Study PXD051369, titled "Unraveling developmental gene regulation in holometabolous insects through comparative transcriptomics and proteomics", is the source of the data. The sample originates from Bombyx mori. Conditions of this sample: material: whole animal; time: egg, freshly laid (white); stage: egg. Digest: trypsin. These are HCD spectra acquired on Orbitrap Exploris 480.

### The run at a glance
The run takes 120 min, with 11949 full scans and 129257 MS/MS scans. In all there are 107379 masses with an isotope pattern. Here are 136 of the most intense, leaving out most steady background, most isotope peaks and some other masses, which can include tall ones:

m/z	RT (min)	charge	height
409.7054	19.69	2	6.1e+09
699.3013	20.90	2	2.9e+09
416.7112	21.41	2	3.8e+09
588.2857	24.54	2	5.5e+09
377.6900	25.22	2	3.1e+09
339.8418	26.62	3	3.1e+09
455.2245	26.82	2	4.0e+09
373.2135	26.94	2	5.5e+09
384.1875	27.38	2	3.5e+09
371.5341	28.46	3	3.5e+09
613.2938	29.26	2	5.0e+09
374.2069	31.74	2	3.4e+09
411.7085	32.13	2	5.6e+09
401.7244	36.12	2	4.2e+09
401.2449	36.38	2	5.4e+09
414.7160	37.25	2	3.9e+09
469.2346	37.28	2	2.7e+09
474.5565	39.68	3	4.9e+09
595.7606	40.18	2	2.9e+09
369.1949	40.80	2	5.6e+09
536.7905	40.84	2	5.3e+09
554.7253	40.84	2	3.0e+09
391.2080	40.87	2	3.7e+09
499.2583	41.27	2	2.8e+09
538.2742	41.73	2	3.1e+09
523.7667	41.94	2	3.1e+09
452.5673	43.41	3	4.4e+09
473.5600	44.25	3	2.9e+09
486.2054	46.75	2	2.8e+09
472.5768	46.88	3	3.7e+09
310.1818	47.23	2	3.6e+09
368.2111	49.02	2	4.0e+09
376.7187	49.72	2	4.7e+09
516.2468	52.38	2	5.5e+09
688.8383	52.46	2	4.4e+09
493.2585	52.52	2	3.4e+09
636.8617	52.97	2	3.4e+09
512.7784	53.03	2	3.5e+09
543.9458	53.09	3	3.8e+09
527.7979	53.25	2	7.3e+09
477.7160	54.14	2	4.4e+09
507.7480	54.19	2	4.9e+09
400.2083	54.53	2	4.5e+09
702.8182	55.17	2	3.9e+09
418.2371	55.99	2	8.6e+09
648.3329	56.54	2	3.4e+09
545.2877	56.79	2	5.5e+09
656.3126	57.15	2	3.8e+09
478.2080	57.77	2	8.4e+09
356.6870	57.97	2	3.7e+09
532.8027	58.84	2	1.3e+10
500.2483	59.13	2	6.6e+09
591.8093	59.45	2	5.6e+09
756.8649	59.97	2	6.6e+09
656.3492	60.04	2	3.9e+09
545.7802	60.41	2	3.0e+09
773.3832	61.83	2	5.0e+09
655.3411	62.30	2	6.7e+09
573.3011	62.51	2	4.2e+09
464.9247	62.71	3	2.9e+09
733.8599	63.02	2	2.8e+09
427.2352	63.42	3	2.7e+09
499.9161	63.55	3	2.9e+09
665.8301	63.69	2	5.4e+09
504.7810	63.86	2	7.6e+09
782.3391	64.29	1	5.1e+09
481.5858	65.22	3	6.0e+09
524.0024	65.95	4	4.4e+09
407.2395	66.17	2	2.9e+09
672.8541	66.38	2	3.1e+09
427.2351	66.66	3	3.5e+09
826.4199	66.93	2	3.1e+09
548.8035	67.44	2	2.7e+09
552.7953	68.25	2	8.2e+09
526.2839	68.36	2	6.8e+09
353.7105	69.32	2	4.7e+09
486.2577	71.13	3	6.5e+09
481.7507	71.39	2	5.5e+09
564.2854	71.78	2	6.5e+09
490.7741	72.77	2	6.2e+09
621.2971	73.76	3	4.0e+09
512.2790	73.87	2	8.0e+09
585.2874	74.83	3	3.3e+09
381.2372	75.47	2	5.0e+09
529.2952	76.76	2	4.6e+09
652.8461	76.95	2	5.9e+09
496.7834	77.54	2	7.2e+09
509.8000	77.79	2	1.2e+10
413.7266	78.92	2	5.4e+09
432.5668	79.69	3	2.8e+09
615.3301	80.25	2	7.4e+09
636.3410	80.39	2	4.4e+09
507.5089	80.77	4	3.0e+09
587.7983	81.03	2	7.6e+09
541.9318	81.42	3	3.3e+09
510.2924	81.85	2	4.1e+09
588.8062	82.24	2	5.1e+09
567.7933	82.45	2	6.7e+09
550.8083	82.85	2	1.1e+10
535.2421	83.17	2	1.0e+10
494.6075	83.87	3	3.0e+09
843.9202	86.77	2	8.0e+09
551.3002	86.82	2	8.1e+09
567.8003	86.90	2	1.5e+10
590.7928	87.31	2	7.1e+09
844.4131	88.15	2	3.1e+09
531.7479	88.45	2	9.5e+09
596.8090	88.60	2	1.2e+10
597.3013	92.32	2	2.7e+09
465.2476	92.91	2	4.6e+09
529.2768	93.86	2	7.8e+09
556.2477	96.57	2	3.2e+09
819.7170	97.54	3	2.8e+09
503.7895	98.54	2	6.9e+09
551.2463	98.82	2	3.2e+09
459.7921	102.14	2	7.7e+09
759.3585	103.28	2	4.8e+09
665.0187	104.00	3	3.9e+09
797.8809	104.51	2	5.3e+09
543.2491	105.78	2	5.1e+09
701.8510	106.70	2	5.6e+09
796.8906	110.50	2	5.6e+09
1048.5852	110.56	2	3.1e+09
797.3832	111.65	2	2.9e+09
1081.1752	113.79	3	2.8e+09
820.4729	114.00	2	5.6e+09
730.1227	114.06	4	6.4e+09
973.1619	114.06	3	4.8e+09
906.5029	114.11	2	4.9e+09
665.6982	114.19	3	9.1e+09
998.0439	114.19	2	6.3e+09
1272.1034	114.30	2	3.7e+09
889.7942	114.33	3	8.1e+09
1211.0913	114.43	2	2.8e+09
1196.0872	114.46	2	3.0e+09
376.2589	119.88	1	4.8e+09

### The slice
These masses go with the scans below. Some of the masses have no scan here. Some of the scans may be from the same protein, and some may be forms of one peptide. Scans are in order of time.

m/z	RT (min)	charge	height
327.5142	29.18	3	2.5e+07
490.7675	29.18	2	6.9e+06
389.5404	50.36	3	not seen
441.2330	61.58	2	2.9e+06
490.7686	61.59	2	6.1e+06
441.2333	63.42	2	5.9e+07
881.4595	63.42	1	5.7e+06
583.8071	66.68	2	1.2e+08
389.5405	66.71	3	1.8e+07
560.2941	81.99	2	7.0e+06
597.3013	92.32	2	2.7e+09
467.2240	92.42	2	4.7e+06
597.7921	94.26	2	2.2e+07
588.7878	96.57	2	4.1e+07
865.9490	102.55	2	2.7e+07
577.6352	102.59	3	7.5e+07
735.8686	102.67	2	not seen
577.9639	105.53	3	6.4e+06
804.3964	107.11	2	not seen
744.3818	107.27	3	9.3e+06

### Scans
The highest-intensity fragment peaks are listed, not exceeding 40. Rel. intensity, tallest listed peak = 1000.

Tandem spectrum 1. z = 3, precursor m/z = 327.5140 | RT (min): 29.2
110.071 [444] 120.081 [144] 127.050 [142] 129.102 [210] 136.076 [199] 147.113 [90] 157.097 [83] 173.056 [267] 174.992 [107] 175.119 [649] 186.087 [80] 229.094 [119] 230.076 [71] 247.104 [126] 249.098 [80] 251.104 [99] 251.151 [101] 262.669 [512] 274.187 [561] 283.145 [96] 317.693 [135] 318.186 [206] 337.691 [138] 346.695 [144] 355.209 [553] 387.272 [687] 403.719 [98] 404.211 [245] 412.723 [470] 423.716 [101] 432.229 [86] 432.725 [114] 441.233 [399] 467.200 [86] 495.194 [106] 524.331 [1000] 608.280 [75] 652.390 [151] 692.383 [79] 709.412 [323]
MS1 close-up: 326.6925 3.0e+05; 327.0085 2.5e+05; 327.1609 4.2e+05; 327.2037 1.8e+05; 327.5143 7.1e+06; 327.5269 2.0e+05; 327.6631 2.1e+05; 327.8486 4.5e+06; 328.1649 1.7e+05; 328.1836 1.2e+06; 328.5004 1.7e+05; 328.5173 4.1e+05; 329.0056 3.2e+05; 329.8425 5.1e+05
Match: VGNGEHIVR (99%)
From: Uncharacterized protein (A0A8R1WFA7)
Fragment annotation:
y1	175.119
y2	274.187
y3	387.272
y4	524.331
y4 2+	262.669
y7 2+	412.723
y8 2+	441.233
b2	157.097
y5-H2O 2+	318.186
y6-H2O	692.383
y6-H2O 2+	346.695
y7-NH3 2+	404.211
y8-H2O 2+	432.229
y8-NH3 2+	432.725
a2	129.102
internal GNG	229.094
internal HI	251.151
Imm-H	110.071

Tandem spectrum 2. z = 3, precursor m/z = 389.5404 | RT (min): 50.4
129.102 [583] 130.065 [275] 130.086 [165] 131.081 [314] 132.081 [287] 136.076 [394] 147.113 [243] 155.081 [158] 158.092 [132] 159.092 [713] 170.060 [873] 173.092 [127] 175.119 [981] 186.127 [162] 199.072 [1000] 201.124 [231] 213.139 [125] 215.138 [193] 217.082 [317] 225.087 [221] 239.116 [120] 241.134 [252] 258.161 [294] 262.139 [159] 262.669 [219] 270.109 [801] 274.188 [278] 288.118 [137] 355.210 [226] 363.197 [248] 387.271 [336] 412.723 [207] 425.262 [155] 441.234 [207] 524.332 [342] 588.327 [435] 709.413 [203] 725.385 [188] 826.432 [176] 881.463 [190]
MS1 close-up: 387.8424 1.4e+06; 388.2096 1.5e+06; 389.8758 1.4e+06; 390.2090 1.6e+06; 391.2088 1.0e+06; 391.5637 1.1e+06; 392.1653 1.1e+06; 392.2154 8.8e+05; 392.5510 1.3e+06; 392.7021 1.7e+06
Against scan 1, this peptide measures about 186.08 Da heavier. The peaks in common include scan 1's y1, y2, y3, y4, y4 2+, y7 2+ and y8 2+.
Match: WVGNGEHIVR (99%)
From: Uncharacterized protein (A0A8R1WFA7)
Fragment annotation:
y1	175.119
y2	274.188
y3	387.271
y4	524.332
y4 2+	262.669
y7 2+	412.723
y8	881.463
y8 2+	441.234
y1-NH3	158.092
a2	258.161
Imm-W	159.092

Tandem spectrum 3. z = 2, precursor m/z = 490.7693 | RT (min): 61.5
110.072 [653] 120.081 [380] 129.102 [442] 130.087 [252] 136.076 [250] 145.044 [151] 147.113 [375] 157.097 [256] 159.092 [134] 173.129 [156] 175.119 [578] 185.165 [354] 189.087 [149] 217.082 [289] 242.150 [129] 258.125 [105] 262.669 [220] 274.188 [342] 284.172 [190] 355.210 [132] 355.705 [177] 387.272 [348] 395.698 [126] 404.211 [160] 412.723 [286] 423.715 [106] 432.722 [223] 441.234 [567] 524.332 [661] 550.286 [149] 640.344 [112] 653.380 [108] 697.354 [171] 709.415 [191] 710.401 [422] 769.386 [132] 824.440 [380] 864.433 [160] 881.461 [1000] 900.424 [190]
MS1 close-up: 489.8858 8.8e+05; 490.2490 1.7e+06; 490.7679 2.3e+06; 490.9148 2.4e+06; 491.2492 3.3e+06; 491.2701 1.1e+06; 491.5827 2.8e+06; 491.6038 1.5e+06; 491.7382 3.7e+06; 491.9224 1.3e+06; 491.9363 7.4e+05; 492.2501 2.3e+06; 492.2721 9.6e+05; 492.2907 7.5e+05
Same neutral mass as scan 1, at another charge, but 32 min later. The peaks in common include scan 1's b2, y1, y2, y3, y4, y4 2+, y7 2+ and y8 2+.
Match: VGNGEHIVR (99%)
From: Uncharacterized protein (A0A8R1WFA7)
Fragment annotation:
y1	175.119
y2	274.188
y3	387.272
y4	524.332
y4 2+	262.669
y5	653.380
y6	710.401
y6 2+	355.705
y7	824.440
y7 2+	412.723
y8	881.461
y8 2+	441.234
b2	157.097
y7-NH3 2+	404.211
y8-NH3	864.433
y8-NH3 2+	432.722
a2	129.102
Imm-H	110.072

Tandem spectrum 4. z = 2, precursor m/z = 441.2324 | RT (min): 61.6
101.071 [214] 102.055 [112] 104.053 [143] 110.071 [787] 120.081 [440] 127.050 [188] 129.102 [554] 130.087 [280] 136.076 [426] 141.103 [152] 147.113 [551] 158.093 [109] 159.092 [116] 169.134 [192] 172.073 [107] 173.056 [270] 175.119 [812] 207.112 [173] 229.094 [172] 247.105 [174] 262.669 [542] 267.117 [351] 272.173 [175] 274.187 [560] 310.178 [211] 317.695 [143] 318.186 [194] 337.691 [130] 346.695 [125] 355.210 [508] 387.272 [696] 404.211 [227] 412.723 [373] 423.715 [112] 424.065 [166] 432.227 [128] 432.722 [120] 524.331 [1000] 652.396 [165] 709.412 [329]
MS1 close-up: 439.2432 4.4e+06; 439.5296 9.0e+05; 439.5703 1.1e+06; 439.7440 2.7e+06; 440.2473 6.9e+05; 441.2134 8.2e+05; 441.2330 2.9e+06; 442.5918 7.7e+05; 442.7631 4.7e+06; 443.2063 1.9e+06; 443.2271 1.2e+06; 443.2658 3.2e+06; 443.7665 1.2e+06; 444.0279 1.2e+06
Compared with scan 1, the neutral mass is about 99.07 Da lighter. Shared peaks include scan 1's y1, y2, y3, y4, y4 2+ and y7 2+.
Match: GNGEHIVR (99%)
From: Uncharacterized protein (A0A8R1WFA7)
Fragment annotation:
y1	175.119
y2	274.187
y3	387.272
y4	524.331
y4 2+	262.669
y7 2+	412.723
b2	172.073
b3	229.094
y1-NH3	158.093
y5-H2O 2+	318.186
y6-H2O 2+	346.695
y7-NH3 2+	404.211
precursor-H2O 2+	432.227
precursor-NH3 2+	432.722
Imm-E	102.055
Imm-H	110.071

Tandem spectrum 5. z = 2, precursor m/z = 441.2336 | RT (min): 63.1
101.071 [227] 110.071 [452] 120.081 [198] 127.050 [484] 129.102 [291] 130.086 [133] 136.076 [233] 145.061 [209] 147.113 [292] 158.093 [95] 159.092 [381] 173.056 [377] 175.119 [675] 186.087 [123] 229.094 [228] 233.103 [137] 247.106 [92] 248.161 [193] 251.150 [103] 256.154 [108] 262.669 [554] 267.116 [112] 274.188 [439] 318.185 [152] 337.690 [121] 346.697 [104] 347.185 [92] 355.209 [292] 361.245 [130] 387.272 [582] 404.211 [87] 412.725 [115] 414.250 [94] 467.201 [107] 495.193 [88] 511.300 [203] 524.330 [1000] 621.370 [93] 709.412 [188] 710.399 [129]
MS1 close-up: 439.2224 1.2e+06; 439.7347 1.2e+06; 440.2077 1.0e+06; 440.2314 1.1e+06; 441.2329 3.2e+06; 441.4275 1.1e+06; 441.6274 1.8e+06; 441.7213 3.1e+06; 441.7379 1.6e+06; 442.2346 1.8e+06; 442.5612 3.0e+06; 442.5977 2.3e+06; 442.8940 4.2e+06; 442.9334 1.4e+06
Same precursor as scan 4, but 2 min later. The peaks in common include that scan's b3, y1, y2, y3, y4, y4 2+ and y7 2+.
Match: GNGEHIVR (99%)
From: Uncharacterized protein (A0A8R1WFA7)
Fragment annotation:
y1	175.119
y2	274.188
y3	387.272
y4	524.330
y4 2+	262.669
y6	710.399
y7 2+	412.725
b3	229.094
b5	495.193
y1-NH3	158.093
y5-H2O 2+	318.185
y6-H2O 2+	346.697
y6-NH3 2+	347.185
y7-NH3 2+	404.211
a5	467.201
internal HI	251.150
Imm-H	110.071

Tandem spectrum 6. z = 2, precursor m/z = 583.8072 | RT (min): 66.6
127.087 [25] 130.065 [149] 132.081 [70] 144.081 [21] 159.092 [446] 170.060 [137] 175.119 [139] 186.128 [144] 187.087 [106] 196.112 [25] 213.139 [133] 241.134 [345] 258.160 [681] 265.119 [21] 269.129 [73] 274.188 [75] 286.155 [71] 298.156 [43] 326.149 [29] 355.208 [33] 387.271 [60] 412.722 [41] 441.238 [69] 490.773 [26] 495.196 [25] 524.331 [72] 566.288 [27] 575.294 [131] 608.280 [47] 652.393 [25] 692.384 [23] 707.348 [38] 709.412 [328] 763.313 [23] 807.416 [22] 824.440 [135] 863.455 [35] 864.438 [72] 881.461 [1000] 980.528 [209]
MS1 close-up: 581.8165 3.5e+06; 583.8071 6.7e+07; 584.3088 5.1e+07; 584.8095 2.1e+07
The same neutral mass as scan 2, in a different charge state, but 16 min later. Shared peaks include scan 2's y1, y2, y3, y4, y7 2+, y8 and y8 2+.
Match: WVGNGEHIVR (99%)
From: Uncharacterized protein (A0A8R1WFA7)
Fragment annotation:
y1	175.119
y2	274.188
y3	387.271
y4	524.331
y7	824.440
y7 2+	412.722
y8	881.461
y8 2+	441.238
y9	980.528
y9 2+	490.773
b2	286.155
y6-H2O	692.384
y7-NH3	807.416
y8-H2O	863.455
y8-NH3	864.438
b7-NH3	763.313
a2	258.160
precursor-NH3 2+	575.294
Imm-W	159.092

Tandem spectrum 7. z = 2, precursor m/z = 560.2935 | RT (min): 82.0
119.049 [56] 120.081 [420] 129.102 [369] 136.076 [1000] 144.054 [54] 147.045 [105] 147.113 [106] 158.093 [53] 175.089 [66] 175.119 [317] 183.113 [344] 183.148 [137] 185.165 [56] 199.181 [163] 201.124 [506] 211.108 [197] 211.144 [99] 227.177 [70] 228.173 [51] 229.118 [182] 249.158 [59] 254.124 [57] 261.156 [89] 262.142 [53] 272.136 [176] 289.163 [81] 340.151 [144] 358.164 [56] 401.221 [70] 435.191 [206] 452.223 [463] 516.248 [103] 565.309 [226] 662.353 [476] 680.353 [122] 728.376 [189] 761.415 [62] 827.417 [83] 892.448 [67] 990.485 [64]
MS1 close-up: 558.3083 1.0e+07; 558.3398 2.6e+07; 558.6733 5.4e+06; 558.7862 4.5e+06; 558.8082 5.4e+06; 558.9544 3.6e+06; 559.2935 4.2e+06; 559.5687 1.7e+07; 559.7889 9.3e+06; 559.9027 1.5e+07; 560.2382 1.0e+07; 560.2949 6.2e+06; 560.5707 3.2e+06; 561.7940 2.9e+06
Match: KYFPFNFR isolated at M+1 (85%)
From: Uncharacterized protein (A0A8R1WFA7)
Fragment annotation:
y1	175.119
y5	680.353
y6	827.417
y7	990.485
y1-NH3	158.093
Imm-F	120.081
Imm-Y	136.076

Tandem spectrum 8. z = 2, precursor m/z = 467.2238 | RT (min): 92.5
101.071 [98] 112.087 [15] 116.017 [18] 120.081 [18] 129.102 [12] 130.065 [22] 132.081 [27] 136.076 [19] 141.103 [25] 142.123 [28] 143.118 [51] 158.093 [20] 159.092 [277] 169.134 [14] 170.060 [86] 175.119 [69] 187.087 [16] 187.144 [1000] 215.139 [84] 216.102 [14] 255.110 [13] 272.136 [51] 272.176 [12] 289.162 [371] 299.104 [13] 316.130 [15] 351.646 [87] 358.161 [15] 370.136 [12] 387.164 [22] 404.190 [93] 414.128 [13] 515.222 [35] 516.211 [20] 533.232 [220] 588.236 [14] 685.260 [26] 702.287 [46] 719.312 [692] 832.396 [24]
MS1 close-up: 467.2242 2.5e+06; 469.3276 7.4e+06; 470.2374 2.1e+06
Match: TLWEDNR (99%)
From: Uncharacterized protein (A0A8R1WFA7)
Fragment annotation:
y1	175.119
y2	289.162
y3	404.190
y4	533.232
y5	719.312
y6	832.396
b2	215.139
y1-NH3	158.093
y2-NH3	272.136
y3-NH3	387.164
y4-H2O	515.222
y4-NH3	516.211
y5-NH3	702.287
y5-NH3 2+	351.646
a2	187.144
internal WE	316.130
Imm-R-NH3	112.087
Imm-W	159.092

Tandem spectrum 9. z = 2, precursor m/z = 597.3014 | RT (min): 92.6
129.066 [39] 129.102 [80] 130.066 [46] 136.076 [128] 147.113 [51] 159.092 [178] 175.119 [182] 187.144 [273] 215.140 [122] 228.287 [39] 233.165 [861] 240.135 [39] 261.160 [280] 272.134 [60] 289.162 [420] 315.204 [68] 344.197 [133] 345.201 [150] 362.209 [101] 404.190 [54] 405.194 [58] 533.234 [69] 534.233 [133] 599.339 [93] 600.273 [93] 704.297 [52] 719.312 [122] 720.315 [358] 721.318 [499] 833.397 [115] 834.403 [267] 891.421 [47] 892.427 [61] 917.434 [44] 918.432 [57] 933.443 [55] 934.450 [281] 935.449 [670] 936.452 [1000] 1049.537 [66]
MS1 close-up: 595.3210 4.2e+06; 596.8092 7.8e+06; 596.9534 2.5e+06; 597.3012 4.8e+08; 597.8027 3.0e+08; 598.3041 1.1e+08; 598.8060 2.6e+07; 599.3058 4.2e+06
Against scan 8, the neutral mass is about 260.16 Da heavier. Recurring here: scan 8's y1, y2, y3, y4 and y5.
Match: FITLWEDNR (99%)
From: Uncharacterized protein (A0A8R1WFA7)
Fragment annotation:
y1	175.119
y2	289.162
y3	404.190
y4	533.234
y5	719.312
y7	933.443
b2	261.160
b3	362.209
y2-NH3	272.134
b3-H2O	344.197
a2	233.165
Imm-W	159.092

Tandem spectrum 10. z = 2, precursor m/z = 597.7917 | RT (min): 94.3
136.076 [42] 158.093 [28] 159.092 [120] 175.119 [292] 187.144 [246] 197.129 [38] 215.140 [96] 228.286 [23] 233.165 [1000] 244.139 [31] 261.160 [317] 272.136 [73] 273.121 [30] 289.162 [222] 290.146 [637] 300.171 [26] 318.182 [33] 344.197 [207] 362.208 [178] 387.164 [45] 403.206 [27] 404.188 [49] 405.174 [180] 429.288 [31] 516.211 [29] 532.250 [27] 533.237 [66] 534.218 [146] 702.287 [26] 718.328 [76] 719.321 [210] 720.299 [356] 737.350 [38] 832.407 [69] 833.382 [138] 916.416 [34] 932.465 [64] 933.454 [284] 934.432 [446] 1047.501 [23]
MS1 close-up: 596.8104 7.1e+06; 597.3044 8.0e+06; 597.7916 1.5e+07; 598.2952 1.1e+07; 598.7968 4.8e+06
Compared with scan 9, this peptide measures about 0.98 Da heavier. Recurring here: that scan's b2, b3 and y1. Shifted by that mass: that scan's y2 to 290.146, y3 to 405.174, y4 to 534.218, y5 to 720.299, y7 to 934.432.
Match: FITLWEDN[Deamidated]R (98%)
From: Uncharacterized protein (A0A8R1WFA7)
Fragment annotation:
y1	175.119
y2	290.146
y3	405.174
y4	534.218
y5	720.299
y6	833.382
y7	934.432
b2	261.160
b3	362.208
y1-NH3	158.093
y2-H2O	272.136
y2-NH3	273.121
y3-H2O	387.164
y4-H2O	516.211
y5-H2O	702.287
y7-H2O	916.416
b3-H2O	344.197
a2	233.165
internal IT-CO	187.144
internal IT-H2O	197.129
internal IT	215.140
internal LW	300.171
Imm-W	159.092

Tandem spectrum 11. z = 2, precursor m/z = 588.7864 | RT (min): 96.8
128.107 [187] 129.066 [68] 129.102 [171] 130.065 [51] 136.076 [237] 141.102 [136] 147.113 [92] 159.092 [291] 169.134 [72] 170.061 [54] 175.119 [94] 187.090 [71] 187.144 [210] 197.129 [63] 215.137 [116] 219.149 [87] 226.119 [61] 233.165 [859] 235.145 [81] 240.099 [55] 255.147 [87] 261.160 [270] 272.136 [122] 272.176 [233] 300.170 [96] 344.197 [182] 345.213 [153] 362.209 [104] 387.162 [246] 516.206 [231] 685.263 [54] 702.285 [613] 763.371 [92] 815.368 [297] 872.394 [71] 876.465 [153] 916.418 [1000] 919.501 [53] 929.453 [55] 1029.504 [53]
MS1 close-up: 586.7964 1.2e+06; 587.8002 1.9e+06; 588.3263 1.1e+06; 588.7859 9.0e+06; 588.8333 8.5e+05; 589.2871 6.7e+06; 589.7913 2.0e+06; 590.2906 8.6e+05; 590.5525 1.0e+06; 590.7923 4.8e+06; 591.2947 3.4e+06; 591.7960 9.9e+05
Relative to scan 9, the neutral mass is about 17.03 Da lighter. Recurring here: scan 9's b2, b3 and y1. Shifted by that mass: scan 9's y2 to 272.136, y3 to 387.162, y4 to 516.206, y5 to 702.285, y7 to 916.418.
Match: FITLWEDN[Ammonia-loss]R (75%)
From: Uncharacterized protein (A0A8R1WFA7), if the peptide is right
Fragment annotation:
y1	175.119
y2	272.136
y3	387.162
y4	516.206
y5	702.285
y6	815.368
y7	916.418
y8	1029.504
b2	261.160
b3	362.209
y5-NH3	685.263
b3-H2O	344.197
a2	233.165
internal IT-CO	187.144
internal IT-H2O	197.129
internal IT	215.137
internal LW-CO	272.176
internal LW	300.170
Imm-W	159.092

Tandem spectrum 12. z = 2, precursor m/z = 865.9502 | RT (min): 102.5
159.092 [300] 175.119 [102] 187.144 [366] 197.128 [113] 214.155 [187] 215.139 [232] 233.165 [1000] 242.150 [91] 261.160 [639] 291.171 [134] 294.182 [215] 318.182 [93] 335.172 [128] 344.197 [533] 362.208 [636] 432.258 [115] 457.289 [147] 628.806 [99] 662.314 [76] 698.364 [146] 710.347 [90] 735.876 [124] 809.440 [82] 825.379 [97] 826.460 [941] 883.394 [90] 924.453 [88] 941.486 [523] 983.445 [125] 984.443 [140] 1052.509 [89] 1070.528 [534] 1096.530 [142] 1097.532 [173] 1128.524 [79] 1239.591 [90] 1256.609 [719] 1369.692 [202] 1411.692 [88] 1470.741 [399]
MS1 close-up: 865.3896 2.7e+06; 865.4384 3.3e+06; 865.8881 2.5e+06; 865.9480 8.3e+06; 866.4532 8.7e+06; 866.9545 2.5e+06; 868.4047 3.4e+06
Against scan 9, this peptide measures about 537.30 Da heavier. The peaks in common include scan 9's b2 and b3. Shifted by that mass: that scan's y2 to 826.460 (y6 here), y3 to 941.486 (y7 here), y4 to 1070.528 (y8 here), y5 to 1256.609 (y9 here), y7 to 1470.741 (y11 here).
Match: FITLWEDNRVYFK (99%)
From: Uncharacterized protein (A0A8R1WFA7)
Fragment annotation:
y2	294.182
y6	826.460
y7	941.486
y8	1070.528
y9	1256.609
y9 2+	628.806
y10	1369.692
y11	1470.741
y11 2+	735.876
b2	261.160
b3	362.208
y7-NH3	924.453
y8-H2O	1052.509
y9-NH3	1239.591
b3-H2O	344.197
a2	233.165
internal IT-CO	187.144
internal IT-H2O	197.128
internal IT	215.139
Imm-W	159.092

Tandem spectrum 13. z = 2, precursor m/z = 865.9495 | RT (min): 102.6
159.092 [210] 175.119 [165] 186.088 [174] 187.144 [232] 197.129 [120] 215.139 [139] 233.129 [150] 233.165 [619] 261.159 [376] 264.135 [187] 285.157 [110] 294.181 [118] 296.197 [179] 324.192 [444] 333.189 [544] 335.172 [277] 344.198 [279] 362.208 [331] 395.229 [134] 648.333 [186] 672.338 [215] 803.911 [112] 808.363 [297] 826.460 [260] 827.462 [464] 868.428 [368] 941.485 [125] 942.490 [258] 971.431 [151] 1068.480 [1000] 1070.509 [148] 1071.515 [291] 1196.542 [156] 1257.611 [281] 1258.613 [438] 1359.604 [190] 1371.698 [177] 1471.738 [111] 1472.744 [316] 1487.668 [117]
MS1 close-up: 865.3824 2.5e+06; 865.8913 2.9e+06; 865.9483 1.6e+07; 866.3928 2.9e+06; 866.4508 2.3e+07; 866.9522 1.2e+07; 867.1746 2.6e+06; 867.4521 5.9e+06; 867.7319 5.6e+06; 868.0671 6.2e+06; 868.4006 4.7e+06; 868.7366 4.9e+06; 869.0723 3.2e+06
The same precursor as scan 12 and at about the same time. Recurring here: scan 12's b2, b3, y2, y6 and y7.
Match: FITLWEDNRVYFK (99%)
From: Uncharacterized protein (A0A8R1WFA7)
Fragment annotation:
y2	294.181
y6	826.460
y7	941.485
b2	261.159
b3	362.208
b3-H2O	344.198
a2	233.165
Imm-W	159.092

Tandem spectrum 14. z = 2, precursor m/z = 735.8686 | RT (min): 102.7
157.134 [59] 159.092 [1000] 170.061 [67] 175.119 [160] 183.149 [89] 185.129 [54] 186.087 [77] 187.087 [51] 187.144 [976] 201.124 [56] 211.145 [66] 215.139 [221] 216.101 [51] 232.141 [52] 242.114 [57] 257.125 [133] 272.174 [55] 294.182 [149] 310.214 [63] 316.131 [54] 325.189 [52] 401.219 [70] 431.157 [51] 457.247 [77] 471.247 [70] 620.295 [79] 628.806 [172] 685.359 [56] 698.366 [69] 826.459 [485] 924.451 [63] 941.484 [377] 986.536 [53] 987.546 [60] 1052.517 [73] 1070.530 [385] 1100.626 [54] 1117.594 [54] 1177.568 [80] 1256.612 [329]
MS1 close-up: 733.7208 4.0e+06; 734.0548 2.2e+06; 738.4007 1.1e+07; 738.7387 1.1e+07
Relative to scan 13, the neutral mass is about 260.16 Da lighter. The peaks in common include scan 13's y2, y6 and y7.
Match: TLWEDNRVYFK (90%)
From: Uncharacterized protein (A0A8R1WFA7)
Fragment annotation:
y2	294.182
y3	457.247
y6	826.459
y7	941.484
y7 2+	471.247
y8	1070.530
y9	1256.612
y9 2+	628.806
b2	215.139
b3	401.219
b9	1177.568
y7-NH3	924.451
y8-H2O	1052.517
y9-NH3 2+	620.295
a2	187.144
internal WE	316.131
internal WED	431.157
Imm-W	159.092

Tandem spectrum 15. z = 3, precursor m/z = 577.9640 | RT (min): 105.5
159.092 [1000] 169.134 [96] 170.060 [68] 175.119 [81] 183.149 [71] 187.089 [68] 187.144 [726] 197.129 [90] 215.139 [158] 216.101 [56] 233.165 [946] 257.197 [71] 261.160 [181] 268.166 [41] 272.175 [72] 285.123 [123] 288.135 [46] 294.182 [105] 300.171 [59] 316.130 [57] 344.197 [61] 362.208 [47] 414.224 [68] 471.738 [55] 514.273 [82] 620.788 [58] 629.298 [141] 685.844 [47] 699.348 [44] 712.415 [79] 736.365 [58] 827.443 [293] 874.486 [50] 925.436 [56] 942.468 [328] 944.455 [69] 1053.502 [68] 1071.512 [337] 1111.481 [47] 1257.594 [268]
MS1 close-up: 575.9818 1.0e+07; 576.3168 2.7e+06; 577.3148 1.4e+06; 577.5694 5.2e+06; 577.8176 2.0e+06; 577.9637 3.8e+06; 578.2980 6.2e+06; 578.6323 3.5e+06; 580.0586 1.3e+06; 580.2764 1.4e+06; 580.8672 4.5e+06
Compared with scan 12, this peptide measures about 0.98 Da heavier. Shared peaks include that scan's b2, b3 and y2. Moved by the same mass, divided by the ion's charge: that scan's y6 to 827.443, y7 to 942.468, y8 to 1071.512, y9 to 1257.594, y9 2+ to 629.298.
Match: FITLWEDN[Deamidated]RVYFK (98%)
From: Uncharacterized protein (A0A8R1WFA7)
Fragment annotation:
y2	294.182
y5	712.415
y6	827.443
y6 2+	414.224
y7	942.468
y7 2+	471.738
y8	1071.512
y9	1257.594
y9 2+	629.298
y10 2+	685.844
y11 2+	736.365
b2	261.160
b3	362.208
y7-NH3	925.436
y8-H2O	1053.502
y9-NH3 2+	620.788
b3-H2O	344.197
a2	233.165
internal IT-CO	187.144
internal IT-H2O	197.129
internal IT	215.139
internal LW-CO	272.175
internal WE-CO	288.135
internal LW	300.171
internal WE	316.130
Imm-W	159.092

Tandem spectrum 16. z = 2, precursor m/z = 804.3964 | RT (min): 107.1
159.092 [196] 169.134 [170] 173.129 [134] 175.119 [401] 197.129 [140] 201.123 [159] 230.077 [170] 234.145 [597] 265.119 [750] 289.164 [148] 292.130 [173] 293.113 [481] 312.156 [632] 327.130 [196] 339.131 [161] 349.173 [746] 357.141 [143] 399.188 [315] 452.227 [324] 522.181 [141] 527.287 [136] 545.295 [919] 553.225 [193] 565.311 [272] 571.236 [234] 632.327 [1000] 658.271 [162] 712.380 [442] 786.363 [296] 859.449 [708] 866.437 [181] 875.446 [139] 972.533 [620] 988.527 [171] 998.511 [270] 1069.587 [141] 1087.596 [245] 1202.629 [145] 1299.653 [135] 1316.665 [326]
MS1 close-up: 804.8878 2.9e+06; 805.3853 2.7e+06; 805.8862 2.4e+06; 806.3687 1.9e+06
Match: YENDLLFFIYNR isolated at M+1 (85%)
From: Uncharacterized protein (A0A8R1WFA7)
Fragment annotation:
y1	175.119
y2	289.164
y3	452.227
y4	565.311
y5	712.380
y6	859.449
y7	972.533
b2	293.113
b4	522.181
a2	265.119

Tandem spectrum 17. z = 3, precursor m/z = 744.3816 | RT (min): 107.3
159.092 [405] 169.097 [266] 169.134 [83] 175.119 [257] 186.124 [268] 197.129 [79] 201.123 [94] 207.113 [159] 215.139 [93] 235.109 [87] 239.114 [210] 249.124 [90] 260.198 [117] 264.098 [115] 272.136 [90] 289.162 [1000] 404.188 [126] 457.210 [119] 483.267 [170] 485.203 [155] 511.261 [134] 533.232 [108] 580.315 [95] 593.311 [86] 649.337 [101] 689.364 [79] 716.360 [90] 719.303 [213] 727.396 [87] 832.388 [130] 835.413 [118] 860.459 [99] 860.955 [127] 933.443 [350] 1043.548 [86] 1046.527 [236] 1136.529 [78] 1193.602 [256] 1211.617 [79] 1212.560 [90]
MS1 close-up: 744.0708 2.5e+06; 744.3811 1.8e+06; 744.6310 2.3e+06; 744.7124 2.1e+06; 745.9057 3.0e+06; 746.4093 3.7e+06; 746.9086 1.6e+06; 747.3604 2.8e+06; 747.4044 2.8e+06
Compared with scan 9, this peptide measures about 1037.53 Da heavier. The peaks in common include scan 9's y1, y2, y3, y4, y5 and y7.
Match: HTELVSWK[Carbamidomethyl]FITLWEDNR (75%)
From: Uncharacterized protein (A0A8R1WFA7), if the peptide is right
Fragment annotation:
y1	175.119
y2	289.162
y3	404.188
y4	533.232
y5	719.303
y6	832.388
y7	933.443
y8	1046.527
y9	1193.602
b2	239.114
b5	580.315
b9 2+	593.311
y2-NH3	272.136
b6-H2O	649.337
b7-H2O	835.413
b8-NH3 2+	511.261
internal IT-H2O	197.129
internal IT	215.139
Imm-W	159.092

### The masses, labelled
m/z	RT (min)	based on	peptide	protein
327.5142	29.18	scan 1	VGNGEHIVR	Uncharacterized protein (A0A8R1WFA7)
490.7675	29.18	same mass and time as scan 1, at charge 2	VGNGEHIVR	Uncharacterized protein (A0A8R1WFA7)
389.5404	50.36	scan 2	WVGNGEHIVR	Uncharacterized protein (A0A8R1WFA7)
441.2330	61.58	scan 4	GNGEHIVR	Uncharacterized protein (A0A8R1WFA7)
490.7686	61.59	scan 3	VGNGEHIVR	Uncharacterized protein (A0A8R1WFA7)
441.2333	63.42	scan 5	GNGEHIVR	Uncharacterized protein (A0A8R1WFA7)
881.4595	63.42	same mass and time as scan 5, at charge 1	GNGEHIVR	Uncharacterized protein (A0A8R1WFA7)
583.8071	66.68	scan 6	WVGNGEHIVR	Uncharacterized protein (A0A8R1WFA7)
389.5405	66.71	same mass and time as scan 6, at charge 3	WVGNGEHIVR	Uncharacterized protein (A0A8R1WFA7)
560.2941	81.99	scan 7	KYFPFNFR isolated at M+1	Uncharacterized protein (A0A8R1WFA7)
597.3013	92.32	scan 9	FITLWEDNR	Uncharacterized protein (A0A8R1WFA7)
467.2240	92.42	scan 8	TLWEDNR	Uncharacterized protein (A0A8R1WFA7)
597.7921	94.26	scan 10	FITLWEDN[Deamidated]R	Uncharacterized protein (A0A8R1WFA7)
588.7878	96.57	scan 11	FITLWEDN[Ammonia-loss]R (uncertain)	Uncharacterized protein (A0A8R1WFA7), if the peptide is right
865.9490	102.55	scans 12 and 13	FITLWEDNRVYFK	Uncharacterized protein (A0A8R1WFA7)
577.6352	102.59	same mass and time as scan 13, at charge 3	FITLWEDNRVYFK	Uncharacterized protein (A0A8R1WFA7)
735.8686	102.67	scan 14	TLWEDNRVYFK	Uncharacterized protein (A0A8R1WFA7)
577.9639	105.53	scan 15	FITLWEDN[Deamidated]RVYFK	Uncharacterized protein (A0A8R1WFA7)
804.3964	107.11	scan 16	YENDLLFFIYNR isolated at M+1	Uncharacterized protein (A0A8R1WFA7)
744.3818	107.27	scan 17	HTELVSWK[Carbamidomethyl]FITLWEDNR (uncertain)	Uncharacterized protein (A0A8R1WFA7), if the peptide is right

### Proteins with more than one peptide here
- Scans 1, 2, 3, 4, 5, 6, 7, 8, 9, 10, 12, 13, 14, 15 and 16: 9 peptides of Uncharacterized protein (A0A8R1WFA7). These scans cover residues 85-102, 151-163 and 208-219 of its 264 residues. Scans 11 and 17 may belong here too.